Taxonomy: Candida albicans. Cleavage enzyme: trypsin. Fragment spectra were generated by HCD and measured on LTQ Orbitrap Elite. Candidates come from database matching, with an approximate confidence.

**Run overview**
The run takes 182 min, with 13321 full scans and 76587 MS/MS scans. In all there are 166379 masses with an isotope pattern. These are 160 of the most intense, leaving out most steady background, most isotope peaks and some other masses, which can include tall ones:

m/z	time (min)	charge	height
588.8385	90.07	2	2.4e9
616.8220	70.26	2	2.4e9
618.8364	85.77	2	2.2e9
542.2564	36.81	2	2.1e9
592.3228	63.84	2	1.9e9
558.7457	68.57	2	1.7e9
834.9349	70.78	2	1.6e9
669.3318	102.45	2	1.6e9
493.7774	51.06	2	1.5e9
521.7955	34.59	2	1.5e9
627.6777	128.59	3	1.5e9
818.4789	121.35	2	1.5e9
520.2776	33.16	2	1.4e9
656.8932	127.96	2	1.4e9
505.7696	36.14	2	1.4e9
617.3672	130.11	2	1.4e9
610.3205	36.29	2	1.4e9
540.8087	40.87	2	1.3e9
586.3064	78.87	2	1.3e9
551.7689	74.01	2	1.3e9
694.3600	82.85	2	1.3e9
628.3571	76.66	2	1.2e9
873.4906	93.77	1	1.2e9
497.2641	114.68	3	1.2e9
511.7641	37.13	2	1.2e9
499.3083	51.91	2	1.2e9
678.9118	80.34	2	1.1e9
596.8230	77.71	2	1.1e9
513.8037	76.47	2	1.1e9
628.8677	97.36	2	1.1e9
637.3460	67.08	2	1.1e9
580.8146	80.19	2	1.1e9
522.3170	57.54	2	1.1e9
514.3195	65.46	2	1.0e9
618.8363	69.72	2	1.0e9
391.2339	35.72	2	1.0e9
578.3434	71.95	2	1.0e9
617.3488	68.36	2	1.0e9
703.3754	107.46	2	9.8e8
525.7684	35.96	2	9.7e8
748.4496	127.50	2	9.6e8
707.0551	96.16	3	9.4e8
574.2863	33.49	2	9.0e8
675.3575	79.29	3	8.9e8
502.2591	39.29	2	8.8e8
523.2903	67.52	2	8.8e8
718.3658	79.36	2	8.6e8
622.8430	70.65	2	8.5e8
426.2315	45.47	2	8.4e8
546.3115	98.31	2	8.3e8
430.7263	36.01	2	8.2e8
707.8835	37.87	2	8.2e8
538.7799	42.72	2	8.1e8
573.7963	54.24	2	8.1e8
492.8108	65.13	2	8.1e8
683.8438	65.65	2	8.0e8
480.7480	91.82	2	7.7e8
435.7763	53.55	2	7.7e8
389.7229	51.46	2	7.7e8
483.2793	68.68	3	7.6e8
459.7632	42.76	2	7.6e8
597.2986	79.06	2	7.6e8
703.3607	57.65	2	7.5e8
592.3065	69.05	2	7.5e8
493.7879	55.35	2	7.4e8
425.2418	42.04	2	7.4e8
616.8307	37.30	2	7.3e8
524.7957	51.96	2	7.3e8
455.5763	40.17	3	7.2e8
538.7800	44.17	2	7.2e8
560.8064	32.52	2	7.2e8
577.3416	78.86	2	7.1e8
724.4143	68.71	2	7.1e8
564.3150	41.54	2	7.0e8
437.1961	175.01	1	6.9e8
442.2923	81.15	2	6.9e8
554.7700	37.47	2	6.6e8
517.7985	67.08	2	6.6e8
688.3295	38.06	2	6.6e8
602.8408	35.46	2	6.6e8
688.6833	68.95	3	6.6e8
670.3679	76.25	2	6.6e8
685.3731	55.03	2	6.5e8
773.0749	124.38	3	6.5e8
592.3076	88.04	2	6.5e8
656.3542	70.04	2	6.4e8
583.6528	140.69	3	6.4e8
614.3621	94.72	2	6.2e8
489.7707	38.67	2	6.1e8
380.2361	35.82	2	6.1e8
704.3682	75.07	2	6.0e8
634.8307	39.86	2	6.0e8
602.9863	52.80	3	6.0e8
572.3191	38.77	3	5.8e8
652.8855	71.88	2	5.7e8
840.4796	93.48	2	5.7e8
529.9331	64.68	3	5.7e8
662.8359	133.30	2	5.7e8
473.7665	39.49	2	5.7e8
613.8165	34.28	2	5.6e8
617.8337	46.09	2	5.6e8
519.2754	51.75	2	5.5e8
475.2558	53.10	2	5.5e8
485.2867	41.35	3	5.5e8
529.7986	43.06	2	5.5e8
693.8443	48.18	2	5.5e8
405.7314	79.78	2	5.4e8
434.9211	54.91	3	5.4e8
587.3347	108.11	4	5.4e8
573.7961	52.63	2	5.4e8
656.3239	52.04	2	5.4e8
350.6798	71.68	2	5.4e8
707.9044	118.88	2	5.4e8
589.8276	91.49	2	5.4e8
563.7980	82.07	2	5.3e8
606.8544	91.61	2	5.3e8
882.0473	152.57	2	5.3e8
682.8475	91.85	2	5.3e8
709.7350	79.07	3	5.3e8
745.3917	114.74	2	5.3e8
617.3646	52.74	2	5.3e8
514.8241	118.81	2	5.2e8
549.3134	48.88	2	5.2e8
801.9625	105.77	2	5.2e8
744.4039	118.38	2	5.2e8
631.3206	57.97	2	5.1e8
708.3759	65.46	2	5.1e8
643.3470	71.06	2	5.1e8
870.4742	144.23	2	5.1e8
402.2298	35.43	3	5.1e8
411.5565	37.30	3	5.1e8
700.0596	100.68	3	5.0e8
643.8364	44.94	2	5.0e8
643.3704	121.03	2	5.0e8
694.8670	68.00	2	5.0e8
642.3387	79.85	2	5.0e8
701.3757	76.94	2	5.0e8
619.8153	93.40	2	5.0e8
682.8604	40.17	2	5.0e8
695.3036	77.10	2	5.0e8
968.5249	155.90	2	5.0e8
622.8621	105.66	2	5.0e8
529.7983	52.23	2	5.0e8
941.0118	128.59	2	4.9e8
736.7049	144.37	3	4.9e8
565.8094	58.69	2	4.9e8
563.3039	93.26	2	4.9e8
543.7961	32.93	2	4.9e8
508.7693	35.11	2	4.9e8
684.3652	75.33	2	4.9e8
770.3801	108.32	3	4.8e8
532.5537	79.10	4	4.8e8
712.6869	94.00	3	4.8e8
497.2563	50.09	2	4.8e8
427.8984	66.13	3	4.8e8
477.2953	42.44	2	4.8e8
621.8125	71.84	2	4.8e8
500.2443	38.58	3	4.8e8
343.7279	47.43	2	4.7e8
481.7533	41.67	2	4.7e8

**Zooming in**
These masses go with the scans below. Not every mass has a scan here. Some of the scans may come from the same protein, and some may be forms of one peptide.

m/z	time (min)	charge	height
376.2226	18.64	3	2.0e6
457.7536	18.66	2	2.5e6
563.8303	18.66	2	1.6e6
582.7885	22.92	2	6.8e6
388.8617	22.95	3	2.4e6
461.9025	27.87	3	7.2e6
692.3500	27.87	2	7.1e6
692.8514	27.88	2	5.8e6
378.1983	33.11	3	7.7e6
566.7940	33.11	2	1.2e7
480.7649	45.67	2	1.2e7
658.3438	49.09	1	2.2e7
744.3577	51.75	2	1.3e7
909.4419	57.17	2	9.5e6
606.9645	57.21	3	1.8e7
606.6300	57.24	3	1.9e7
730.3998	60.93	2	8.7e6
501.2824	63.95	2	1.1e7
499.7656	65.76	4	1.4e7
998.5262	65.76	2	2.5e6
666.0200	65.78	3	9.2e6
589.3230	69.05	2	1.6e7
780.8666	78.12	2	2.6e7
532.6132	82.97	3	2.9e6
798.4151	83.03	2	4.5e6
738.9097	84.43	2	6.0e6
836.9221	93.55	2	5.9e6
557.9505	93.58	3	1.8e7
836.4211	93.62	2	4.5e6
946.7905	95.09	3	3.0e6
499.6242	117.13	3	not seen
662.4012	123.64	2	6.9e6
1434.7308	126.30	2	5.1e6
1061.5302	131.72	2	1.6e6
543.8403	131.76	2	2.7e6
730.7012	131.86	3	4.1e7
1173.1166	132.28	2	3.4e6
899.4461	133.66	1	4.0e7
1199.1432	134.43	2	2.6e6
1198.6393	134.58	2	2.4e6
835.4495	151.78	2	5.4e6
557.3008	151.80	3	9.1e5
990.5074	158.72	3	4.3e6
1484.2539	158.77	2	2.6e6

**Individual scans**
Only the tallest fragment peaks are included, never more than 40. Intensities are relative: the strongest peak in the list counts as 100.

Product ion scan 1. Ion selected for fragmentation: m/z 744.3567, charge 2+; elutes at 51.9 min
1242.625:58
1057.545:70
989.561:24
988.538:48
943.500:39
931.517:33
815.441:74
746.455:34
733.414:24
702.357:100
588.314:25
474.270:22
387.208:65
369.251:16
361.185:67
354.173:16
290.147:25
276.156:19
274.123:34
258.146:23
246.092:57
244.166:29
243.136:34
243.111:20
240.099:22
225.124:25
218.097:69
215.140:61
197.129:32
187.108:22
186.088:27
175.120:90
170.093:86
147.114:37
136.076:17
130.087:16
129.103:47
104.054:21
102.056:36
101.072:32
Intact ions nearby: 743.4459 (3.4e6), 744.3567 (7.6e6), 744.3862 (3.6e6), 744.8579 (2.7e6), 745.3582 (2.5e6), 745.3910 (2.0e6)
Fragment ions: 101.072 (Q immonium) | 104.054 (M immonium) | 175.120 (y1) | 186.088 (internal GQ) | 218.097 (a2) | 243.111 (internal QN) | 246.092 (b2) | 290.147 (y2) | 361.185 (y3) | 474.270 (y4) | 588.314 (y5) | 702.357 (y6) | 815.441 (y7) | 943.500 (y8) | 1057.545 (y9) | 1242.625 (y11)
Top candidate: NMGQNQINNIADR
Certainty: secure

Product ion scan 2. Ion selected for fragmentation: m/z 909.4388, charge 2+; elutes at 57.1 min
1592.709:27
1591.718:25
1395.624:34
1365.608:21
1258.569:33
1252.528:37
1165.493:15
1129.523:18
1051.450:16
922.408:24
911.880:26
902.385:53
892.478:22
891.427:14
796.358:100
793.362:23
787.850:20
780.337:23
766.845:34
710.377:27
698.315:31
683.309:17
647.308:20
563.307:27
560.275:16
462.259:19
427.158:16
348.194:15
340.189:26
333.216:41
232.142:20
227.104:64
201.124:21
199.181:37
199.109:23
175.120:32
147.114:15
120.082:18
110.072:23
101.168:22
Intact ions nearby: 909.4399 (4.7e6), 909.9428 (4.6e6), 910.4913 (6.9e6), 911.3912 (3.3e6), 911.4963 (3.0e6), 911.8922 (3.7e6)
Fragment ions: 110.072 (H immonium) | 175.120 (y1) | 199.181 (a2) | 232.142 (y2) | 340.189 (internal IPE) | 683.309 (y12^2) | 787.850 (y14-NH3^2) | 793.362 (y7) | 796.358 (y14^2) | 922.408 (y8) | 1051.450 (y9) | 1165.493 (y10) | 1252.528 (y11) | 1365.608 (y12) | 1591.718 (y14) | 1592.709 (y14+i)
Top candidate: IIPELSNEESSSYHGR
Certainty: secure

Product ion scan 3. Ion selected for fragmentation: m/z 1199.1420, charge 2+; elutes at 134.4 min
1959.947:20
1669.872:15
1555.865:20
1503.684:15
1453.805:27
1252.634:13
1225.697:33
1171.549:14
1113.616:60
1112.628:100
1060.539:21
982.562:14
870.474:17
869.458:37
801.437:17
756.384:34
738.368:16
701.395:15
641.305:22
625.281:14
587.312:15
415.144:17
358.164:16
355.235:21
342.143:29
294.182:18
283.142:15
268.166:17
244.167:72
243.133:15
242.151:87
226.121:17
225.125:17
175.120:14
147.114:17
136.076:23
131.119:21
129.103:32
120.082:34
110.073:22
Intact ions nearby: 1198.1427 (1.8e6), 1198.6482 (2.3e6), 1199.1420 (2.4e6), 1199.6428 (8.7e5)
Fragment ions: 129.103 (y1-H2O) | 147.114 (y1) | 225.125 (b2-NH3) | 242.151 (b2) | 244.167 (y2) | 355.235 (b3) | 358.164 (internal LED) | 587.312 (y5) | 801.437 (y7) | 1112.628 (y10) | 1225.697 (y11) | 1453.805 (y13)
Top candidate: LQLEDQNTEVLPTLTIDDIPK isolated at M+2
Certainty: favoured
Not ruled out: LQLEDQN(+0.98)TEVLPTLTIDDIPK isolated at M+1, outside chance
The 1 Da shift has two readings: isotope or deamidation.

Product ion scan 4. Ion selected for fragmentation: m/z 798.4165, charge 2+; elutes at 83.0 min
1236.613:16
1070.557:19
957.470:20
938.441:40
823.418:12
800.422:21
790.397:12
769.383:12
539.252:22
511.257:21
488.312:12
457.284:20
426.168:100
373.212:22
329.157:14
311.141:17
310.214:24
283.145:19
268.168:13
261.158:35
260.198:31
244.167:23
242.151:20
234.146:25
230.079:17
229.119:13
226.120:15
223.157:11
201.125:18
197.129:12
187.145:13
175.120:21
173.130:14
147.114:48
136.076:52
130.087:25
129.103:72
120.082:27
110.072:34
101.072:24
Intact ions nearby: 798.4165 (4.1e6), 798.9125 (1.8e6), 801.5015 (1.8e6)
Fragment ions: 101.072 (Q immonium) | 120.082 (F immonium) | 129.103 (y1-H2O) | 130.087 (y1-NH3) | 136.076 (Y immonium) | 147.114 (y1) | 261.158 (y2) | 329.157 (b3) | 426.168 (internal DFY) | 823.418 (b7) | 938.441 (b8) | 1236.613 (b11)
Top candidate: RGDFYAIDLGQVNK
Certainty: probable

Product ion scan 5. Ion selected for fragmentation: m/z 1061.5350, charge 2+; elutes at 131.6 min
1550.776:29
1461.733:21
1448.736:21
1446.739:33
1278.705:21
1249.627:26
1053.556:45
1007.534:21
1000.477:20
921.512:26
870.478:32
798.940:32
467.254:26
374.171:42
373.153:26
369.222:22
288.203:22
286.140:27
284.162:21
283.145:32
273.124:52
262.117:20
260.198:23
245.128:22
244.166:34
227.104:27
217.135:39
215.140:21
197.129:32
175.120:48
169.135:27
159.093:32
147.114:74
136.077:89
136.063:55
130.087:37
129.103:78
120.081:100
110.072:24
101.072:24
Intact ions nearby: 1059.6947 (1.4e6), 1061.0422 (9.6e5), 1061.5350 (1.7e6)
Fragment ions: -
Top candidate: none found

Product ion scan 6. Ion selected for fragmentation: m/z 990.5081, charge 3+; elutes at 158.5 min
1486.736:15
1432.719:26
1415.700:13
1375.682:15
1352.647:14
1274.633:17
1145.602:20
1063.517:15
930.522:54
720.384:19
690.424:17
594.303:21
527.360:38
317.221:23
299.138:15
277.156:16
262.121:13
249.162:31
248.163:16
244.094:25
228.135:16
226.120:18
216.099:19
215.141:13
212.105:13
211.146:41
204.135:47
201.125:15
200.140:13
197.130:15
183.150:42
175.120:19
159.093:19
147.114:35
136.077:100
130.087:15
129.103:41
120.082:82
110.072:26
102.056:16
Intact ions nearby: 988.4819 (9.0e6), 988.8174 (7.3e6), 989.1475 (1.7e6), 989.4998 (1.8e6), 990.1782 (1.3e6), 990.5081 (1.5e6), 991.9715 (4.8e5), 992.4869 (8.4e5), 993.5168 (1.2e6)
Fragment ions: 102.056 (E immonium) | 120.082 (F immonium) | 129.103 (y1-H2O) | 130.087 (y1-NH3) | 136.077 (Y immonium) | 147.114 (y1) | 183.150 (internal LP-CO) | 197.130 (internal LT-H2O) | 200.140 (internal NL-CO) | 211.146 (internal LP) | 215.141 (internal LT) | 216.099 (internal TN) | 228.135 (internal NL) | 244.094 (internal EN) | 248.163 (y2) | 249.162 (a2) | 262.121 (internal FN) | 277.156 (b2) | 720.384 (y6) | 930.522 (y8) | 1145.602 (y10) | 1375.682 (y12) | 1415.700 (y13-NH3) | 1432.719 (y13) | 1486.736 (y14-NH3)
Top candidate: YLPLFNNC(+57.02)LTNLAGTENTPITELETK isolated at M+3
Certainty: probable

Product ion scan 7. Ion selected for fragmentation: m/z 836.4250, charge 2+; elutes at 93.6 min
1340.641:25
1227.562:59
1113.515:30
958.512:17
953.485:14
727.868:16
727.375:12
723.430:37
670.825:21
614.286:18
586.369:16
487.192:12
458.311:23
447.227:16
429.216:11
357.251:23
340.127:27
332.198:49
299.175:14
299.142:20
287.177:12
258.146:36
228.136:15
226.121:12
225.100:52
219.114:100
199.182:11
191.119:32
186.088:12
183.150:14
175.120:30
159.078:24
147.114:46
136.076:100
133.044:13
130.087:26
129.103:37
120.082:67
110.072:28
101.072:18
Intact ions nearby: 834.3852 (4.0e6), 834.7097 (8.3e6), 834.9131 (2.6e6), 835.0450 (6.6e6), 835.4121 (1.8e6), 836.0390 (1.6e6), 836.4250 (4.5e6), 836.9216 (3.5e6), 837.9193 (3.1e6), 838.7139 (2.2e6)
Fragment ions: 101.072 (Q immonium) | 110.072 (H immonium) | 120.082 (F immonium) | 133.044 (C(cam) immonium) | 175.120 (y1) | 186.088 (internal QG) | 191.119 (a2) | 219.114 (b2) | 228.136 (internal LN) | 299.175 (internal QGL) | 332.198 (b3) | 458.311 (y4) | 586.369 (y5) | 614.286 (y10^2) | 670.825 (y11^2) | 723.430 (y6) | 727.375 (y12^2) | 953.485 (y8) | 1113.515 (y9) | 1227.562 (y10) | 1340.641 (y11)
Top candidate: FALLNC(+57.02)DDHQGLLR
Certainty: secure

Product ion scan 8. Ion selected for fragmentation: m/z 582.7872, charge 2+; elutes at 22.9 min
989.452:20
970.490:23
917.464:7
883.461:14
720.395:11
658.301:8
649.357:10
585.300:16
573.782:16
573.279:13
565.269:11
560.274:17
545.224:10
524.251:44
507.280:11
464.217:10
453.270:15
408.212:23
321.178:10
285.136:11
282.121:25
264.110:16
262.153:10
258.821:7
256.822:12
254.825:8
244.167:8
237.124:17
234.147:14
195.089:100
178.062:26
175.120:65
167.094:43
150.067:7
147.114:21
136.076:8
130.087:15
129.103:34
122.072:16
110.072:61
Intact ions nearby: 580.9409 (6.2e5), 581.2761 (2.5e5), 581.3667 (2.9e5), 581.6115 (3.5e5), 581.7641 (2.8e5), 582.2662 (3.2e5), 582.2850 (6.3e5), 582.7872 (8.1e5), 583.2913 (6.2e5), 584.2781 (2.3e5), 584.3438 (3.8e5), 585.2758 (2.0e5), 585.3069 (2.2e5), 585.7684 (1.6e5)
Fragment ions: 110.072 (H immonium) | 129.103 (y1-H2O) | 130.087 (y1-NH3) | 136.076 (Y immonium) | 147.114 (y1) | 167.094 (a2) | 195.089 (b2) | 234.147 (y2) | 264.110 (b3-H2O) | 282.121 (b3) | 321.178 (y3) | 408.212 (y4) | 507.280 (y5) | 573.782 (precursor-H2O^2) | 649.357 (y7) | 658.301 (b7) | 720.395 (y8) | 883.461 (y9) | 970.490 (y10)
Top candidate: GHSYAAAVSSSK
Certainty: secure

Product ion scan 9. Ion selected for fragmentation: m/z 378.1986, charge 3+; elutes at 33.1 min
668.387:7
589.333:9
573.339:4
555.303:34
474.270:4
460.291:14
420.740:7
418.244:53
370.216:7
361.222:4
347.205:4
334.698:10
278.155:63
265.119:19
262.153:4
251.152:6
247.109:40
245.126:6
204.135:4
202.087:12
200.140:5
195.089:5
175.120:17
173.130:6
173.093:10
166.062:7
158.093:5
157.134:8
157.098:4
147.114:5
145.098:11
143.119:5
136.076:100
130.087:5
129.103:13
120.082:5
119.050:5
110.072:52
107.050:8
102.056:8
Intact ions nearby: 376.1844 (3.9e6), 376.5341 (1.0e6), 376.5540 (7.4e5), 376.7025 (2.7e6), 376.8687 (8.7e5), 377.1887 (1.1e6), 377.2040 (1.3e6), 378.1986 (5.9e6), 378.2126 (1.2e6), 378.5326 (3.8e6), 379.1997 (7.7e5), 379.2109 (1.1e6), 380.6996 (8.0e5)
Fragment ions: 102.056 (a1) | 110.072 (H immonium) | 129.103 (internal GV-CO) | 136.076 (Y immonium) | 145.098 (internal TA-CO) | 157.098 (internal GV) | 158.093 (y1-NH3) | 173.093 (internal TA) | 175.120 (y1) | 195.089 (internal HG) | 245.126 (y2-NH3) | 251.152 (internal IH) | 262.153 (y2) | 265.119 (a2) | 278.155 (y5^2) | 334.698 (y6^2) | 361.222 (y3) | 370.216 (y7^2) | 418.244 (y4) | 420.740 (y8^2) | 555.303 (y5) | 668.387 (y6)
Top candidate: EYTAIHGVSR
Certainty: secure

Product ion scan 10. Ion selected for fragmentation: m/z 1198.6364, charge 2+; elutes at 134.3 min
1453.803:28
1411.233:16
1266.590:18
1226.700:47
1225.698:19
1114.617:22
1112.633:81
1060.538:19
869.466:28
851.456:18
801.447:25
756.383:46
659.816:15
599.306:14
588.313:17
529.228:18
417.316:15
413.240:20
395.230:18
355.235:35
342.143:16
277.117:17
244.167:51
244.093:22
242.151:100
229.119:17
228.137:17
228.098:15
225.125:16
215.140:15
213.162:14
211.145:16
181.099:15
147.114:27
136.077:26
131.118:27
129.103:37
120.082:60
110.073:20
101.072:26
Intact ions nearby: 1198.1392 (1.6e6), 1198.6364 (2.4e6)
Fragment ions: 101.072 (Q immonium) | 129.103 (y1-H2O) | 147.114 (y1) | 225.125 (b2-NH3) | 242.151 (b2) | 244.167 (y2) | 355.235 (b3) | 413.240 (internal PTLT) | 599.306 (b5) | 801.447 (y7) | 1112.633 (y10) | 1225.698 (y11) | 1226.700 (y11+i) | 1453.803 (y13)
Top candidate: LQLEDQNTEVLPTLTIDDIPK isolated at M+1
Certainty: uncertain
Not ruled out: LQLEDQN(+0.98)TEVLPTLTIDDIPK, outside chance; LQLEDQ(+0.98)NTEVLPTLTIDDIPK, outside chance
The 1 Da shift has two readings: isotope or deamidation.

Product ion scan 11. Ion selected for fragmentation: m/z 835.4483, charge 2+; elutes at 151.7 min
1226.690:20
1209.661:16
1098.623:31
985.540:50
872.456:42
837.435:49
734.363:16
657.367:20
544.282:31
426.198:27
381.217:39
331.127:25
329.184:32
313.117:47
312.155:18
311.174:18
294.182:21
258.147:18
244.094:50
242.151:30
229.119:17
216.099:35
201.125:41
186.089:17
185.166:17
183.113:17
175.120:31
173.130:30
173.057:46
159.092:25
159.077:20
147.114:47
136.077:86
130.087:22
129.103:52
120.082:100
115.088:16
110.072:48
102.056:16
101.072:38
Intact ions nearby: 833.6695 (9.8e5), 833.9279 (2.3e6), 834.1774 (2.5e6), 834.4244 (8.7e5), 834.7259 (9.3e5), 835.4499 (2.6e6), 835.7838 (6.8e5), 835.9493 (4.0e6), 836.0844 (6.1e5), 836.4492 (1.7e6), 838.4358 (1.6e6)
Fragment ions: 101.072 (Q immonium) | 120.082 (F immonium) | 129.103 (y1-H2O) | 130.087 (y1-NH3) | 136.077 (Y immonium) | 147.114 (y1) | 159.077 (internal AS) | 173.057 (b2) | 173.130 (internal SL-CO) | 183.113 (internal SL-H2O) | 201.125 (internal SL) | 216.099 (a3) | 242.151 (internal LQ) | 244.094 (b3) | 294.182 (y2) | 311.174 (internal SLQ-H2O) | 313.117 (b4-H2O) | 329.184 (internal SLQ) | 331.127 (b4) | 381.217 (y3) | 426.198 (b5-H2O) | 544.282 (y4) | 657.367 (y5) | 872.456 (y7) | 985.540 (y8) | 1098.623 (y9) | 1209.661 (y10-NH3) | 1226.690 (y10)
Top candidate: DGASLQILSQLYSFK
Certainty: secure

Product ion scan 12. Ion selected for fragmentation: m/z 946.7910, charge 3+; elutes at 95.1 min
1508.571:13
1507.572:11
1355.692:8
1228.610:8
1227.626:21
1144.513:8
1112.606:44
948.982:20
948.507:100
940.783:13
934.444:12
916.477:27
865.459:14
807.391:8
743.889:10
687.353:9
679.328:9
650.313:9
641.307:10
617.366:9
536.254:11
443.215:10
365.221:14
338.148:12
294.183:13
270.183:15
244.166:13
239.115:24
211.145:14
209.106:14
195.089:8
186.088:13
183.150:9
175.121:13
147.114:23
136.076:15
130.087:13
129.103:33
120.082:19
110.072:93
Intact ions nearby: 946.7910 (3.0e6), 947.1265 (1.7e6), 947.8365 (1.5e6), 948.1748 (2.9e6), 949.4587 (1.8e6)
Fragment ions: 110.072 (H immonium) | 120.082 (F immonium) | 129.103 (y1-H2O) | 130.087 (y1-NH3) | 147.114 (y1) | 239.115 (b2) | 294.183 (y2) | 365.221 (y3) | 536.254 (b10^2) | 641.307 (b12-H2O^2) | 650.313 (b12^2) | 934.444 (b9) | 940.783 (precursor-H2O^3)
Top candidate: HTESGATHLHLDSPNDSNNVFSIAFK
Certainty: probable

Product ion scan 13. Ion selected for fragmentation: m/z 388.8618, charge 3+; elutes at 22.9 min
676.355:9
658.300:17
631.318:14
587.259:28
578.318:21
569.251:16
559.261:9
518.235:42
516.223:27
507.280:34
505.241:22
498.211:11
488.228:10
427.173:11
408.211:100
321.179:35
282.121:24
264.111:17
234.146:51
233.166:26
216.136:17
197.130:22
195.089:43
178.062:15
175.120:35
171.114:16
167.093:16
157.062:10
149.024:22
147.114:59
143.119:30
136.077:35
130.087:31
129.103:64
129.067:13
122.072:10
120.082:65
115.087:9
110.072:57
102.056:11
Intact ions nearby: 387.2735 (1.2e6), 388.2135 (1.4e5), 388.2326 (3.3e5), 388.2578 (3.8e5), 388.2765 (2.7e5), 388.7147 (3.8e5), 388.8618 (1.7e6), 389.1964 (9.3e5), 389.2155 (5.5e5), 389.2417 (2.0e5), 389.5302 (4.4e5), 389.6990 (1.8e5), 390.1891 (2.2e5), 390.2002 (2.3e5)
The same neutral mass as scan 8, in a different charge state and at about the same time. The peaks in common include scan 8's b2, b3, b7, y1, y2, y3, y4 and y5.
Fragment ions: 110.072 (H immonium) | 129.103 (y1-H2O) | 130.087 (y1-NH3) | 136.077 (Y immonium) | 143.119 (internal AV-CO) | 147.114 (y1) | 167.093 (a2) | 171.114 (internal AV) | 195.089 (b2) | 216.136 (y2-H2O) | 234.146 (y2) | 264.111 (b3-H2O) | 282.121 (b3) | 321.179 (y3) | 408.211 (y4) | 427.173 (b4-H2O) | 488.228 (a5) | 498.211 (b5-H2O) | 507.280 (y5) | 516.223 (b5) | 569.251 (b6-H2O) | 578.318 (y6) | 587.259 (b6) | 658.300 (b7)
Top candidate: GHSYAAAVSSSK
Certainty: secure

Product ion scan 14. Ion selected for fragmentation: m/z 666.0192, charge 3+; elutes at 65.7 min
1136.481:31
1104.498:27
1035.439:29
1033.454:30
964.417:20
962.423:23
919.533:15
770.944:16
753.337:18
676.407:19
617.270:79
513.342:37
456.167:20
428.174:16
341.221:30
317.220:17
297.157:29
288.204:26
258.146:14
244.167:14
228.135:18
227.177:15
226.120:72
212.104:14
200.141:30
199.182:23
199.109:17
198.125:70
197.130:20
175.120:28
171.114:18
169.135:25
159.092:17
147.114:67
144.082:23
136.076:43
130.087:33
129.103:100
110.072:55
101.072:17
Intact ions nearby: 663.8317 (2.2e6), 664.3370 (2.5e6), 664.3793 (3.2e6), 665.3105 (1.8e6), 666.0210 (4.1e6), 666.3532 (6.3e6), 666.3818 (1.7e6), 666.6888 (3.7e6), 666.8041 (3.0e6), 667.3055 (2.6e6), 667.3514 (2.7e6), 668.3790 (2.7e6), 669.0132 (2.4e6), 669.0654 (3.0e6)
Fragment ions: 110.072 (H immonium) | 129.103 (y1-H2O) | 130.087 (y1-NH3) | 136.076 (Y immonium) | 147.114 (y1) | 317.220 (y3) | 428.174 (a4) | 456.167 (b4) | 513.342 (y5) | 676.407 (y6) | 753.337 (b7) | 770.944 (y14^2) | 919.533 (y8)
Top candidate: AC(+57.02)SHPISPNLDKYPVGLK
Certainty: probable

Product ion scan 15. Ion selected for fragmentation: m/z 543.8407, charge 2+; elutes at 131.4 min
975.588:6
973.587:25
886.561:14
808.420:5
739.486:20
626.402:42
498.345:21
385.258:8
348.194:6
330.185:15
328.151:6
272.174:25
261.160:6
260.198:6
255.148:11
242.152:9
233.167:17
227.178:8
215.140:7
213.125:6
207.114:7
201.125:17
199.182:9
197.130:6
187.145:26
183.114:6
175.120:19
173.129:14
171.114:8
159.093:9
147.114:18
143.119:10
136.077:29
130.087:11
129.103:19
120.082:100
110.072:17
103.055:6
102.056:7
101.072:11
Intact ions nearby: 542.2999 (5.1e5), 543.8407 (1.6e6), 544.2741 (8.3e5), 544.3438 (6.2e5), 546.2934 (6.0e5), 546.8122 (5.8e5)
Fragment ions: 101.072 (Q immonium) | 120.082 (F immonium) | 173.129 (a2) | 175.120 (y1) | 183.114 (b2-H2O) | 199.182 (internal LI-CO) | 201.125 (b2) | 227.178 (internal LI) | 233.167 (internal FI-CO) | 242.152 (internal IQ) | 255.148 (y2-NH3) | 261.160 (internal FI) | 272.174 (y2) | 330.185 (b3-H2O) | 348.194 (b3) | 385.258 (y3) | 498.345 (y4) | 626.402 (y5) | 739.486 (y6) | 886.561 (y7) | 973.587 (y8)
Top candidate: ISFIQLIPR
Certainty: secure

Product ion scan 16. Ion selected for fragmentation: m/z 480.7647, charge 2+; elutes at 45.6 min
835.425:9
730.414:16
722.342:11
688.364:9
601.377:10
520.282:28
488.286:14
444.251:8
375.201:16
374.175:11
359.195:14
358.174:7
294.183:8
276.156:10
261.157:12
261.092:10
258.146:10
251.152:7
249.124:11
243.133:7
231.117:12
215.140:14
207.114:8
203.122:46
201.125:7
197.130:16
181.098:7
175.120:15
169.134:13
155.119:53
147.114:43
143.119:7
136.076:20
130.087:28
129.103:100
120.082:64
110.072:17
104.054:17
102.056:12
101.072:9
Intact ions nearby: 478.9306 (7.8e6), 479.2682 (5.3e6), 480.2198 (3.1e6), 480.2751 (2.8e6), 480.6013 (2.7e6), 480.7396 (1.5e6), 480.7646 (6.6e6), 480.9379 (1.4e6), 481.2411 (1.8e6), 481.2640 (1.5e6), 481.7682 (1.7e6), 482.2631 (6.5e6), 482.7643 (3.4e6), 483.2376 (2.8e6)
Fragment ions: 102.056 (E immonium) | 104.054 (M immonium) | 129.103 (y1-H2O) | 130.087 (y1-NH3) | 147.114 (y1) | 203.122 (a2) | 231.117 (b2) | 261.157 (y2) | 358.174 (y3-NH3) | 374.175 (internal MEI) | 375.201 (y3) | 488.286 (y4) | 730.414 (y6)
Top candidate: VMEIINNK
Certainty: secure

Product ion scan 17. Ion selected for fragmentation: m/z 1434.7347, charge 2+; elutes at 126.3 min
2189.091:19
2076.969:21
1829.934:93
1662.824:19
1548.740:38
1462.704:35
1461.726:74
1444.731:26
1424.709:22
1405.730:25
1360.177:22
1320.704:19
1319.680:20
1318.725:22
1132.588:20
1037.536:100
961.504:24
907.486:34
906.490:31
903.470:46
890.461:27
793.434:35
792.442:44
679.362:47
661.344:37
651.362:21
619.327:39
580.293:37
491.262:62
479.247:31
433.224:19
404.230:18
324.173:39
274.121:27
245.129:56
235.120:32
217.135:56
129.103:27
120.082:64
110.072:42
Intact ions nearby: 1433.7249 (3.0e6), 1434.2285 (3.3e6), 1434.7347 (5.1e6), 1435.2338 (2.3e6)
Fragment ions: -
Top candidate: unidentified

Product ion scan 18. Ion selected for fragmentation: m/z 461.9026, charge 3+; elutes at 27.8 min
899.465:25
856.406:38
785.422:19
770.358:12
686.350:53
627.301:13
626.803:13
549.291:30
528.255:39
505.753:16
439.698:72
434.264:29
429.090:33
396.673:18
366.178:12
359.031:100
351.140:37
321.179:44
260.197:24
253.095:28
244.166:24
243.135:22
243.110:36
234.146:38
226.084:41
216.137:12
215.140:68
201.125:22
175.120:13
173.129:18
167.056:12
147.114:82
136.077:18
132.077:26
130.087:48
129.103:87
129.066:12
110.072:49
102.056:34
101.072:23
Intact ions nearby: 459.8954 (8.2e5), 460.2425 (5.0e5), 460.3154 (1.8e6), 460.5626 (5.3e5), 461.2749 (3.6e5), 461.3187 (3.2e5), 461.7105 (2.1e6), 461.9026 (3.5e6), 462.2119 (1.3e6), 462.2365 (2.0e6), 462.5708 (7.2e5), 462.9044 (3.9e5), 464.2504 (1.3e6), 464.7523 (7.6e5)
Fragment ions: 101.072 (Q immonium) | 102.056 (E immonium) | 110.072 (H immonium) | 129.103 (y1-H2O) | 130.087 (y1-NH3) | 147.114 (y1) | 173.129 (internal IS-CO) | 201.125 (internal IS) | 215.140 (a2) | 216.137 (y2-H2O) | 234.146 (y2) | 243.110 (internal NQ) | 243.135 (b2) | 253.095 (internal HD) | 321.179 (y3) | 366.178 (internal HDI) | 434.264 (y4) | 505.753 (y9-NH3^2) | 549.291 (y5) | 626.803 (y11-H2O^2) | 627.301 (y11-NH3^2) | 686.350 (y6) | 785.422 (y7) | 899.465 (y8)
Top candidate: IENQNVHDISSK
Certainty: secure

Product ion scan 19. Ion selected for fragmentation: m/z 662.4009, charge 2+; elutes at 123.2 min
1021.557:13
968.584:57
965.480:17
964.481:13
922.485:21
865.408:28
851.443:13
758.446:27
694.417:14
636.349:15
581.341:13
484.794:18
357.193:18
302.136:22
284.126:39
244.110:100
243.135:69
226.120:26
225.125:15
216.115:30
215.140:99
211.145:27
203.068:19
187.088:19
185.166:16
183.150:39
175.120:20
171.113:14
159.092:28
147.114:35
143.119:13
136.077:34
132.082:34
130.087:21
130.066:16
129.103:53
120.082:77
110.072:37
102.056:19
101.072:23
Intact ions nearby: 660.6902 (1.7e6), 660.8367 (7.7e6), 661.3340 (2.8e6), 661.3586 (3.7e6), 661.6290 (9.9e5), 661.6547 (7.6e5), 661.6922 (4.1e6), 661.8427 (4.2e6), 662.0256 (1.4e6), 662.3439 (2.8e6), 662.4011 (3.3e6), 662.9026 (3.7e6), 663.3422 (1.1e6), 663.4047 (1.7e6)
Fragment ions: 101.072 (Q immonium) | 102.056 (a1) | 129.103 (y1-H2O) | 130.087 (y1-NH3) | 147.114 (y1) | 215.140 (a2) | 225.125 (b2-H2O) | 243.135 (b2) | 484.794 (y8^2) | 694.417 (internal PILQEI) | 758.446 (y6) | 968.584 (y8)
Top candidate: EIIPILQEIQK
Certainty: probable

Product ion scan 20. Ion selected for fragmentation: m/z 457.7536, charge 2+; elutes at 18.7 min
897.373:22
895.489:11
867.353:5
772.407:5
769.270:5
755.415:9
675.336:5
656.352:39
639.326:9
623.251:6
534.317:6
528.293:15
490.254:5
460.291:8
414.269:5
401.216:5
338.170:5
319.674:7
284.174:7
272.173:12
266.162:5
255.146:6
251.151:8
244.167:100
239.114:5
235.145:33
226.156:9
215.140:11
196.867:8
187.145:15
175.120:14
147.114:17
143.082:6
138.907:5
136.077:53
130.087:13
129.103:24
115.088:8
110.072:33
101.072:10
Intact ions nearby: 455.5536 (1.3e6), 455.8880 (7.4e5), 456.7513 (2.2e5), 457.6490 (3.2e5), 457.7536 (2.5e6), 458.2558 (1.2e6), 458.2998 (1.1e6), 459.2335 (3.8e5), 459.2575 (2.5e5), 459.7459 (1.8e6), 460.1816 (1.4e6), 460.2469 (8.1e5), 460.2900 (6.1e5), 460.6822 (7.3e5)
Fragment ions: 110.072 (H immonium) | 115.088 (a2) | 129.103 (y1-H2O) | 130.087 (y1-NH3) | 143.082 (b2) | 147.114 (y1) | 266.162 (y2-H2O) | 284.174 (y2) | 534.317 (y4)
Top candidate: AATHHLHK
Certainty: favoured

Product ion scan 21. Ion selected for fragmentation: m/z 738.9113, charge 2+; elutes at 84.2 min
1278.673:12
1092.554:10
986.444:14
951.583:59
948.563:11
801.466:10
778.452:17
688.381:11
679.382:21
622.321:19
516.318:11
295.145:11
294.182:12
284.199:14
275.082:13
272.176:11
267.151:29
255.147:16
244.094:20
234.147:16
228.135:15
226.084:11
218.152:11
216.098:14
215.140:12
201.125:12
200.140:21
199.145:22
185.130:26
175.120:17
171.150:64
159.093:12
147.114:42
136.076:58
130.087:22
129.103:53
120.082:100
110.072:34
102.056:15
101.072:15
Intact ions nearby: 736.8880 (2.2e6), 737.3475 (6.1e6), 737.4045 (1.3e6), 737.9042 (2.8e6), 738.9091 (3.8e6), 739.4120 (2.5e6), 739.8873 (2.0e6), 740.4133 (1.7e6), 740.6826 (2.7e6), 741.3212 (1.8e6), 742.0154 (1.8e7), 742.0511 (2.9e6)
Fragment ions: 129.103 (y1-H2O) | 130.087 (y1-NH3) | 136.076 (Y immonium) | 147.114 (y1) | 171.150 (a2) | 199.145 (b2) | 516.318 (y5) | 679.382 (y6) | 778.452 (y7) | 948.563 (y9) | 1278.673 (y12)
Top candidate: VVDTNGLVYANALK
Certainty: probable

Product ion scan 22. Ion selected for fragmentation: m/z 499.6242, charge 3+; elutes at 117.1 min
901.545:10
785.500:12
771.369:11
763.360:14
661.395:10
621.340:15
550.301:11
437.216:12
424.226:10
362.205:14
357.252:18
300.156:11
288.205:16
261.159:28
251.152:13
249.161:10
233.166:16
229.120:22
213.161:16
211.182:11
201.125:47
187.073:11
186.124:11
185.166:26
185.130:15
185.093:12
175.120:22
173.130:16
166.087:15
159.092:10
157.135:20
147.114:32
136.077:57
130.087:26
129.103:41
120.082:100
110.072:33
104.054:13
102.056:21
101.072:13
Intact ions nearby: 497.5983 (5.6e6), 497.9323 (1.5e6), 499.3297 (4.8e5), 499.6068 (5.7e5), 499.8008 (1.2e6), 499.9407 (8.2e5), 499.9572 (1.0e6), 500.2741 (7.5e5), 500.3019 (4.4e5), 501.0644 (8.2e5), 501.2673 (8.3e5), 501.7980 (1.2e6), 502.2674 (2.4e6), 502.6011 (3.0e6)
Fragment ions: 101.072 (Q immonium) | 102.056 (E immonium) | 110.072 (H immonium) | 120.082 (F immonium) | 129.103 (y1-H2O) | 130.087 (y1-NH3) | 147.114 (y1) | 201.125 (a2) | 229.120 (b2) | 300.156 (b3)
Top candidate: IDAILHQIEIGFK
Certainty: probable

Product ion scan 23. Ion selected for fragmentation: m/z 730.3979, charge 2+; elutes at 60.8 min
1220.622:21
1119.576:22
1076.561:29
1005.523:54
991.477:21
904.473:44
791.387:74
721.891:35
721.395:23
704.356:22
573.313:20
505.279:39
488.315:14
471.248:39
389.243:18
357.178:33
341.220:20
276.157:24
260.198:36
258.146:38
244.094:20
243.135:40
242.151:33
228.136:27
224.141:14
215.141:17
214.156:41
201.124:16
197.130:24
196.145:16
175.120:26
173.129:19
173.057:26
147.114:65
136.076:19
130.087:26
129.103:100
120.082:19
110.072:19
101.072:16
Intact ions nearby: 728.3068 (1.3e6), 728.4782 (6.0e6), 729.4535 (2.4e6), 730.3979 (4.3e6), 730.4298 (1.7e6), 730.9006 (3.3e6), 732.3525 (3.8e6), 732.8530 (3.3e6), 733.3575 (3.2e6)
Fragment ions: 101.072 (a1) | 129.103 (y1-H2O) | 130.087 (y1-NH3) | 147.114 (y1) | 214.156 (a2) | 224.141 (b2-H2O) | 242.151 (b2) | 258.146 (y2-H2O) | 276.157 (y2) | 341.220 (b3) | 357.178 (internal ENL) | 389.243 (y3) | 721.395 (precursor-H2O^2) | 721.891 (precursor-NH3^2) | 991.477 (y8) | 1119.576 (y9)
Top candidate: QLVKDENLMIEK
Certainty: secure

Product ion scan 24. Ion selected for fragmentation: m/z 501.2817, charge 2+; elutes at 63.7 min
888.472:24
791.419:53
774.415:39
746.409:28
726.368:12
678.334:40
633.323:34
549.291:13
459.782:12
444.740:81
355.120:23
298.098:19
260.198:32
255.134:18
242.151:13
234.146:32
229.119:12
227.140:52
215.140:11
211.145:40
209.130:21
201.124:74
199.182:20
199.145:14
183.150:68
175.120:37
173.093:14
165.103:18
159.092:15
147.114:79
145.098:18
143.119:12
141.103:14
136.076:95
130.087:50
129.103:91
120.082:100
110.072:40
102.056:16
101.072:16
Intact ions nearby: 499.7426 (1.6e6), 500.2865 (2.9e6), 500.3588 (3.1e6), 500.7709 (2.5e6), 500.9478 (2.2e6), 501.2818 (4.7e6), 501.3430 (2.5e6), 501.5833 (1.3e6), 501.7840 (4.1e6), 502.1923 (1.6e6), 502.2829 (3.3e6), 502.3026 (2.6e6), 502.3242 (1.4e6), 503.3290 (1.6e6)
Fragment ions: 102.056 (E immonium) | 129.103 (y1-H2O) | 130.087 (y1-NH3) | 147.114 (y1) | 183.150 (a2) | 211.145 (b2) | 234.146 (y2) | 444.740 (y8^2) | 549.291 (y5) | 678.334 (y6) | 791.419 (y7) | 888.472 (y8)
Top candidate: LPLEDSLSK
Certainty: secure

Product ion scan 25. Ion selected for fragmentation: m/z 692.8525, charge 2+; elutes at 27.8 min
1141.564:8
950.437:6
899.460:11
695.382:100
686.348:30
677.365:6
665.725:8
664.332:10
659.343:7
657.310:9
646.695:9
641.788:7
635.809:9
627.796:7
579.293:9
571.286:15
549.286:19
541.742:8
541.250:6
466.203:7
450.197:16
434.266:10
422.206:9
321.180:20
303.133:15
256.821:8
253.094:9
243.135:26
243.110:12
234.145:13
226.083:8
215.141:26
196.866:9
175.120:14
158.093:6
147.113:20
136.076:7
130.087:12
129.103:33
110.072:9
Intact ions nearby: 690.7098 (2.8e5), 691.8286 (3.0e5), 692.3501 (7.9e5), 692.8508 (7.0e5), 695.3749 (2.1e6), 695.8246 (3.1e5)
Fragment ions: 110.072 (H immonium) | 129.103 (y1-H2O) | 130.087 (y1-NH3) | 147.113 (y1) | 215.141 (a2) | 234.145 (y2) | 243.110 (internal NQ) | 243.135 (b2) | 253.094 (internal HD) | 321.180 (y3) | 434.266 (y4) | 466.203 (internal NVHD) | 549.286 (y5) | 571.286 (y10^2) | 635.809 (y11^2) | 686.348 (y6) | 899.460 (y8) | 950.437 (b8) | 1141.564 (y10)
Top candidate: IENQNVHDISSK isolated at M+1
Certainty: secure

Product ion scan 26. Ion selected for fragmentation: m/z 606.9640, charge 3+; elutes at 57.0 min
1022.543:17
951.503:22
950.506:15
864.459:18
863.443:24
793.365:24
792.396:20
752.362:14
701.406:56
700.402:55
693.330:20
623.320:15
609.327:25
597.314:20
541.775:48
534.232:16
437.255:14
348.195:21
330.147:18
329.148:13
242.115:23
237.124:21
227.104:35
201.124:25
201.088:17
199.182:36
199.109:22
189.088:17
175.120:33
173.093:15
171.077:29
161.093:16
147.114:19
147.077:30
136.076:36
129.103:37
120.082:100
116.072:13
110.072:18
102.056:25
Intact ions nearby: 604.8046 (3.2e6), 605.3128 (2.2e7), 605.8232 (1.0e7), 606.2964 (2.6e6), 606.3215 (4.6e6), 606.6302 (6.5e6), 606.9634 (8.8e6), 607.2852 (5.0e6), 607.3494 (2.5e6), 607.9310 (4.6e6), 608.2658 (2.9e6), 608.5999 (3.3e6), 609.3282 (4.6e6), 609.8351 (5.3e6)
Fragment ions: 102.056 (E immonium) | 110.072 (H immonium) | 136.076 (Y immonium) | 175.120 (y1) | 199.182 (a2) | 793.365 (y7)
Top candidate: IIPELSNEESSSYHGR isolated at M+1
Certainty: uncertain

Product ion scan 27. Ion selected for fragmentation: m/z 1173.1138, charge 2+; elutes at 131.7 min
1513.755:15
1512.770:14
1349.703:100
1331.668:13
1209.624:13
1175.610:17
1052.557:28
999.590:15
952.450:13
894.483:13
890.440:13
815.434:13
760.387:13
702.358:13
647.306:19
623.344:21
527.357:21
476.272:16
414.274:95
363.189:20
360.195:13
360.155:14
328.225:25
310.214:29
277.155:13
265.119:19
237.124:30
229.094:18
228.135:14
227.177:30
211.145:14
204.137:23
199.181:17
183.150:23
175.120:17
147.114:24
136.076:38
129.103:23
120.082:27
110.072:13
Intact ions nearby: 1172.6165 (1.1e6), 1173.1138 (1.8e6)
Fragment ions: 120.082 (F immonium) | 129.103 (y1-H2O) | 136.076 (Y immonium) | 147.114 (y1) | 199.181 (a2) | 227.177 (b2) | 228.135 (internal LN) | 229.094 (internal NN) | 237.124 (internal TY-CO) | 265.119 (internal TY) | 277.155 (internal YL) | 310.214 (b3-H2O) | 328.225 (b3) | 363.189 (y3) | 476.272 (y4) | 623.344 (y5) | 815.434 (b7-NH3) | 1331.668 (b12-H2O) | 1349.703 (y13) | 1512.770 (y14)
Top candidate: LLTYLNNYPAEGTGTLFLSEK isolated at M+1
Certainty: secure

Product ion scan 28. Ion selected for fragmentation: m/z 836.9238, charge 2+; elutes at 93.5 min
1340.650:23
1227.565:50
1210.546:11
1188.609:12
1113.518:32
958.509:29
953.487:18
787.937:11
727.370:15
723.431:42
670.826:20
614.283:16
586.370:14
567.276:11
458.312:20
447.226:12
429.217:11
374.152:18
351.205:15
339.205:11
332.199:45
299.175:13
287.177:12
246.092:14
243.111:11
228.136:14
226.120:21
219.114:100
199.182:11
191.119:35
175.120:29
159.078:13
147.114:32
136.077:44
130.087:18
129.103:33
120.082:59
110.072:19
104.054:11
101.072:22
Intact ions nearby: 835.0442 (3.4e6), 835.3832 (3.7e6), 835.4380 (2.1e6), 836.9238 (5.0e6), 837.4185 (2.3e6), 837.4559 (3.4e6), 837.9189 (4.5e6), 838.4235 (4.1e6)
Fragment ions: 101.072 (Q immonium) | 110.072 (H immonium) | 120.082 (F immonium) | 175.120 (y1) | 191.119 (a2) | 219.114 (b2) | 228.136 (internal LN) | 299.175 (internal QGL) | 332.199 (b3) | 458.312 (y4) | 586.370 (y5) | 614.283 (y10^2) | 670.826 (y11^2) | 723.431 (y6) | 727.370 (y12^2) | 953.487 (y8) | 1113.518 (y9) | 1210.546 (y10-NH3) | 1227.565 (y10) | 1340.650 (y11)
Top candidate: FALLNC(+57.02)DDHQGLLR isolated at M+1
Certainty: secure

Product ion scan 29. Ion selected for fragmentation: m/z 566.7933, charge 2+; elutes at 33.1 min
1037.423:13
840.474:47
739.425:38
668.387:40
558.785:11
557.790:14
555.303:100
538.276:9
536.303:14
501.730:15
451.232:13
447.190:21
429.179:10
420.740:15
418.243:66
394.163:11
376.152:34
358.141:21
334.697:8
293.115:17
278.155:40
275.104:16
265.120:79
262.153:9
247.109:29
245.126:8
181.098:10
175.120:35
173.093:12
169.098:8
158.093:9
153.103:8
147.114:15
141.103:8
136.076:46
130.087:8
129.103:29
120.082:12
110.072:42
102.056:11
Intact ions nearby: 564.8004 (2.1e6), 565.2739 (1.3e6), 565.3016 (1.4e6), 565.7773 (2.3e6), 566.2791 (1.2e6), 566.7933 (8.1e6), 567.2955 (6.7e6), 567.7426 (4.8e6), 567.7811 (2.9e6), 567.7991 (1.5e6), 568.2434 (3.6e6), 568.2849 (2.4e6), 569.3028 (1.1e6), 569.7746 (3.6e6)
Same neutral mass as scan 9, at another charge and at about the same time. The peaks in common include scan 9's y1, y2, y4, y5, y5^2, y6, y6^2 and y8^2.
Fragment ions: 102.056 (a1) | 110.072 (H immonium) | 136.076 (Y immonium) | 158.093 (y1-NH3) | 173.093 (internal TA) | 175.120 (y1) | 245.126 (y2-NH3) | 262.153 (y2) | 265.120 (a2) | 275.104 (b2-H2O) | 278.155 (y5^2) | 293.115 (b2) | 334.697 (y6^2) | 376.152 (b3-H2O) | 394.163 (b3) | 418.243 (y4) | 420.740 (y8^2) | 447.190 (b4-H2O) | 538.276 (y5-NH3) | 555.303 (y5) | 557.790 (precursor-H2O^2) | 668.387 (y6) | 739.425 (y7) | 840.474 (y8)
Top candidate: EYTAIHGVSR
Certainty: secure

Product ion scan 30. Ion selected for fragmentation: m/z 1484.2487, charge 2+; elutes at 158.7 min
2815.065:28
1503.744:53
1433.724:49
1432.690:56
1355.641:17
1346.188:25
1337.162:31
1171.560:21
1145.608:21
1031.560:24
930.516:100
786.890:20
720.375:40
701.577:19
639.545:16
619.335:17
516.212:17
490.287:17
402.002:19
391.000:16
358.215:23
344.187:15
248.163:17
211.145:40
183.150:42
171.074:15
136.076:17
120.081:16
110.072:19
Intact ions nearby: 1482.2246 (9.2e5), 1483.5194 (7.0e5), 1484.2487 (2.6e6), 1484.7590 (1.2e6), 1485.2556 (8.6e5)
Fragment ions: 120.081 (F immonium) | 136.076 (Y immonium) | 183.150 (internal LP-CO) | 211.145 (internal LP) | 248.163 (y2) | 358.215 (internal PLF) | 490.287 (y4) | 619.335 (y5) | 720.375 (y6) | 930.516 (y8) | 1031.560 (y9) | 1145.608 (y10) | 1337.162 (y24-NH3^2) | 1432.690 (y13) | 1503.744 (y14)
Top candidate: YLPLFNNC(+57.02)LTNLAGTENTPITELETK isolated at M+1
Certainty: uncertain
Not ruled out: YLPLFN(+0.98)NC(+57.02)LTNLAGTENTPITELETK, outside chance; YLPLFNN(+0.98)C(+57.02)LTNLAGTENTPITELETK, outside chance; YLPLFNNC(+57.02)LTN(+0.98)LAGTENTPITELETK, outside chance
The 1 Da shift has two readings: isotope or deamidation.

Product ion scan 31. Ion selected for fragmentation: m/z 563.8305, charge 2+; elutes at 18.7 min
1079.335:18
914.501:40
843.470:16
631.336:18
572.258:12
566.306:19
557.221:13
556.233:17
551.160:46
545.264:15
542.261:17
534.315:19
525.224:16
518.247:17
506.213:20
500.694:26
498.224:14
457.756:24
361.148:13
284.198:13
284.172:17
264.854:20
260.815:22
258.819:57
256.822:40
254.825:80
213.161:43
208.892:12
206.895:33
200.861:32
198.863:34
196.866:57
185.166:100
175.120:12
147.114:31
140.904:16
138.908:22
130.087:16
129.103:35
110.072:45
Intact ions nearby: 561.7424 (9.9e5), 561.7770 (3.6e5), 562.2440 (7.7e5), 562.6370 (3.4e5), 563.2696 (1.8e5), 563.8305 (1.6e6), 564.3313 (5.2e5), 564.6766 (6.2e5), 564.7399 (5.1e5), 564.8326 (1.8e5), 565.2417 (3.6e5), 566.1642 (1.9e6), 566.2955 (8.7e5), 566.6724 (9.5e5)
Fragment ions: 110.072 (H immonium) | 129.103 (y1-H2O) | 130.087 (y1-NH3) | 147.114 (y1) | 185.166 (a2) | 213.161 (b2) | 284.172 (y2) | 284.198 (b3) | 457.756 (y8^2) | 534.315 (y4) | 843.470 (b8) | 914.501 (y8)
Top candidate: VIAATHHLHK
Certainty: secure

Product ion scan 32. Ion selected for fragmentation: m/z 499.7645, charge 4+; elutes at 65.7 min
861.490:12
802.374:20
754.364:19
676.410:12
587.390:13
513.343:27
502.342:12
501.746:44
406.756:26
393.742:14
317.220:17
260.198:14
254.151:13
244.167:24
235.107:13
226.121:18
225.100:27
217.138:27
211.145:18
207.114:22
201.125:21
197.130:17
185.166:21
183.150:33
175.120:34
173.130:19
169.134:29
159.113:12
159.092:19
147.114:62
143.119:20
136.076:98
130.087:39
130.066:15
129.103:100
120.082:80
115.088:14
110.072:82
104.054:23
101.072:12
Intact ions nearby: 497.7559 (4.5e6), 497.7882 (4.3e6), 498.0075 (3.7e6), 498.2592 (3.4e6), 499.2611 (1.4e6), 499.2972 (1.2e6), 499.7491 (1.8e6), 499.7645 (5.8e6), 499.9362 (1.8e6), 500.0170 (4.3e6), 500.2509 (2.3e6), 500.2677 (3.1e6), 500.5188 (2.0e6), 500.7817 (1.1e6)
Same neutral mass as scan 14, in a different charge state and at about the same time. Recurring here: that scan's y1, y3, y5 and y6.
Fragment ions: 110.072 (H immonium) | 129.103 (y1-H2O) | 130.087 (y1-NH3) | 136.076 (Y immonium) | 147.114 (y1) | 159.113 (y3^2) | 254.151 (internal PVG) | 260.198 (y2) | 317.220 (y3) | 513.343 (y5) | 676.410 (y6)
Top candidate: AC(+57.02)SHPISPNLDKYPVGLK
Certainty: probable

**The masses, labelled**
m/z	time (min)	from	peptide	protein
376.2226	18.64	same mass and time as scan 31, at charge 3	VIAATHHLHK	Uncharacterized protein (Q5A1N1)
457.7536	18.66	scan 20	AATHHLHK (uncertain)	Uncharacterized protein (Q5A1N1), if the peptide is right
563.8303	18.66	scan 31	VIAATHHLHK	Uncharacterized protein (Q5A1N1)
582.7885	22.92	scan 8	GHSYAAAVSSSK	CYM1
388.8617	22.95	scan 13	GHSYAAAVSSSK	CYM1
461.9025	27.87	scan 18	IENQNVHDISSK	CYM1
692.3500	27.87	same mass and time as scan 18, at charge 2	IENQNVHDISSK	CYM1
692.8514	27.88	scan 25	IENQNVHDISSK isolated at M+1	CYM1
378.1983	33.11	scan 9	EYTAIHGVSR	Uncharacterized protein (Q5A1N1)
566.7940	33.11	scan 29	EYTAIHGVSR	Uncharacterized protein (Q5A1N1)
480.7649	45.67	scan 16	VMEIINNK	CYM1
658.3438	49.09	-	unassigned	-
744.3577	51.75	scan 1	NMGQNQINNIADR	CYM1
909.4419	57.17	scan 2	IIPELSNEESSSYHGR	CYM1
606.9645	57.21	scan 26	IIPELSNEESSSYHGR isolated at M+1 (only a guess)	CYM1, if the peptide is right
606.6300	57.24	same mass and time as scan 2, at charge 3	IIPELSNEESSSYHGR	CYM1
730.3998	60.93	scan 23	QLVKDENLMIEK	CYM1
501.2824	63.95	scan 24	LPLEDSLSK	CYM1
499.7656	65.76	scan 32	AC(+57.02)SHPISPNLDKYPVGLK	CYM1
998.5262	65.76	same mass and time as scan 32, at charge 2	AC(+57.02)SHPISPNLDKYPVGLK	CYM1
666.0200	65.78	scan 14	AC(+57.02)SHPISPNLDKYPVGLK	CYM1
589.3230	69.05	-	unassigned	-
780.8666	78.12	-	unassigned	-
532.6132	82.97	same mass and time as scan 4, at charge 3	RGDFYAIDLGQVNK	CYM1
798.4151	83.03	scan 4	RGDFYAIDLGQVNK	CYM1
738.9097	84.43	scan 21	VVDTNGLVYANALK	CYM1
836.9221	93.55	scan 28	FALLNC(+57.02)DDHQGLLR isolated at M+1	NEP1
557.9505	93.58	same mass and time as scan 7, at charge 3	FALLNC(+57.02)DDHQGLLR	NEP1
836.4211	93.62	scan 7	FALLNC(+57.02)DDHQGLLR	NEP1
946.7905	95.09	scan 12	HTESGATHLHLDSPNDSNNVFSIAFK	CYM1
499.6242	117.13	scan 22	IDAILHQIEIGFK	CYM1
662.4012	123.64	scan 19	EIIPILQEIQK	CYM1
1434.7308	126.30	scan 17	unassigned	-
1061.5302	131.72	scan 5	unassigned	-
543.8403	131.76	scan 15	ISFIQLIPR	Uncharacterized protein (A0A1D8PCS2)
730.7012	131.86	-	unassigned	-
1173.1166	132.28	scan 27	LLTYLNNYPAEGTGTLFLSEK isolated at M+1	Uncharacterized protein (Q5A1N1)
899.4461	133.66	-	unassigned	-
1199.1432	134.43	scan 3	LQLEDQNTEVLPTLTIDDIPK isolated at M+2 (uncertain)	CYM1
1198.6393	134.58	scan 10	LQLEDQNTEVLPTLTIDDIPK isolated at M+1 (uncertain)	CYM1
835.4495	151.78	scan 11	DGASLQILSQLYSFK	CYM1
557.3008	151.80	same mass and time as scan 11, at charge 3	DGASLQILSQLYSFK	CYM1
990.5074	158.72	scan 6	YLPLFNNC(+57.02)LTNLAGTENTPITELETK isolated at M+3	CYM1
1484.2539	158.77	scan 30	YLPLFNNC(+57.02)LTNLAGTENTPITELETK isolated at M+1 (uncertain)	CYM1

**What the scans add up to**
- Scans 1, 2, 3, 4, 6, 8, 10, 11, 12, 13, 14, 16, 18, 19, 21, 22, 23, 24, 25, 30 and 32: 16 peptides of Presequence protease, mitochondrial (CYM1, Q5A301). These scans cover residues 20-37, 61-86, 177-188, 261-269, 404-440, 518-529, 552-586, 593-606, 618-643, 714-738, 776-786 and 873-887 of its 1034 residues. Scan 26 may belong here too.
- Scans 9, 27, 29 and 31: 3 peptides of Uncharacterized protein (CAALFM_C501070CA, Q5A1N1). These scans cover residues 8-38 and 292-301 of its 500 residues. Scan 20 may belong here too.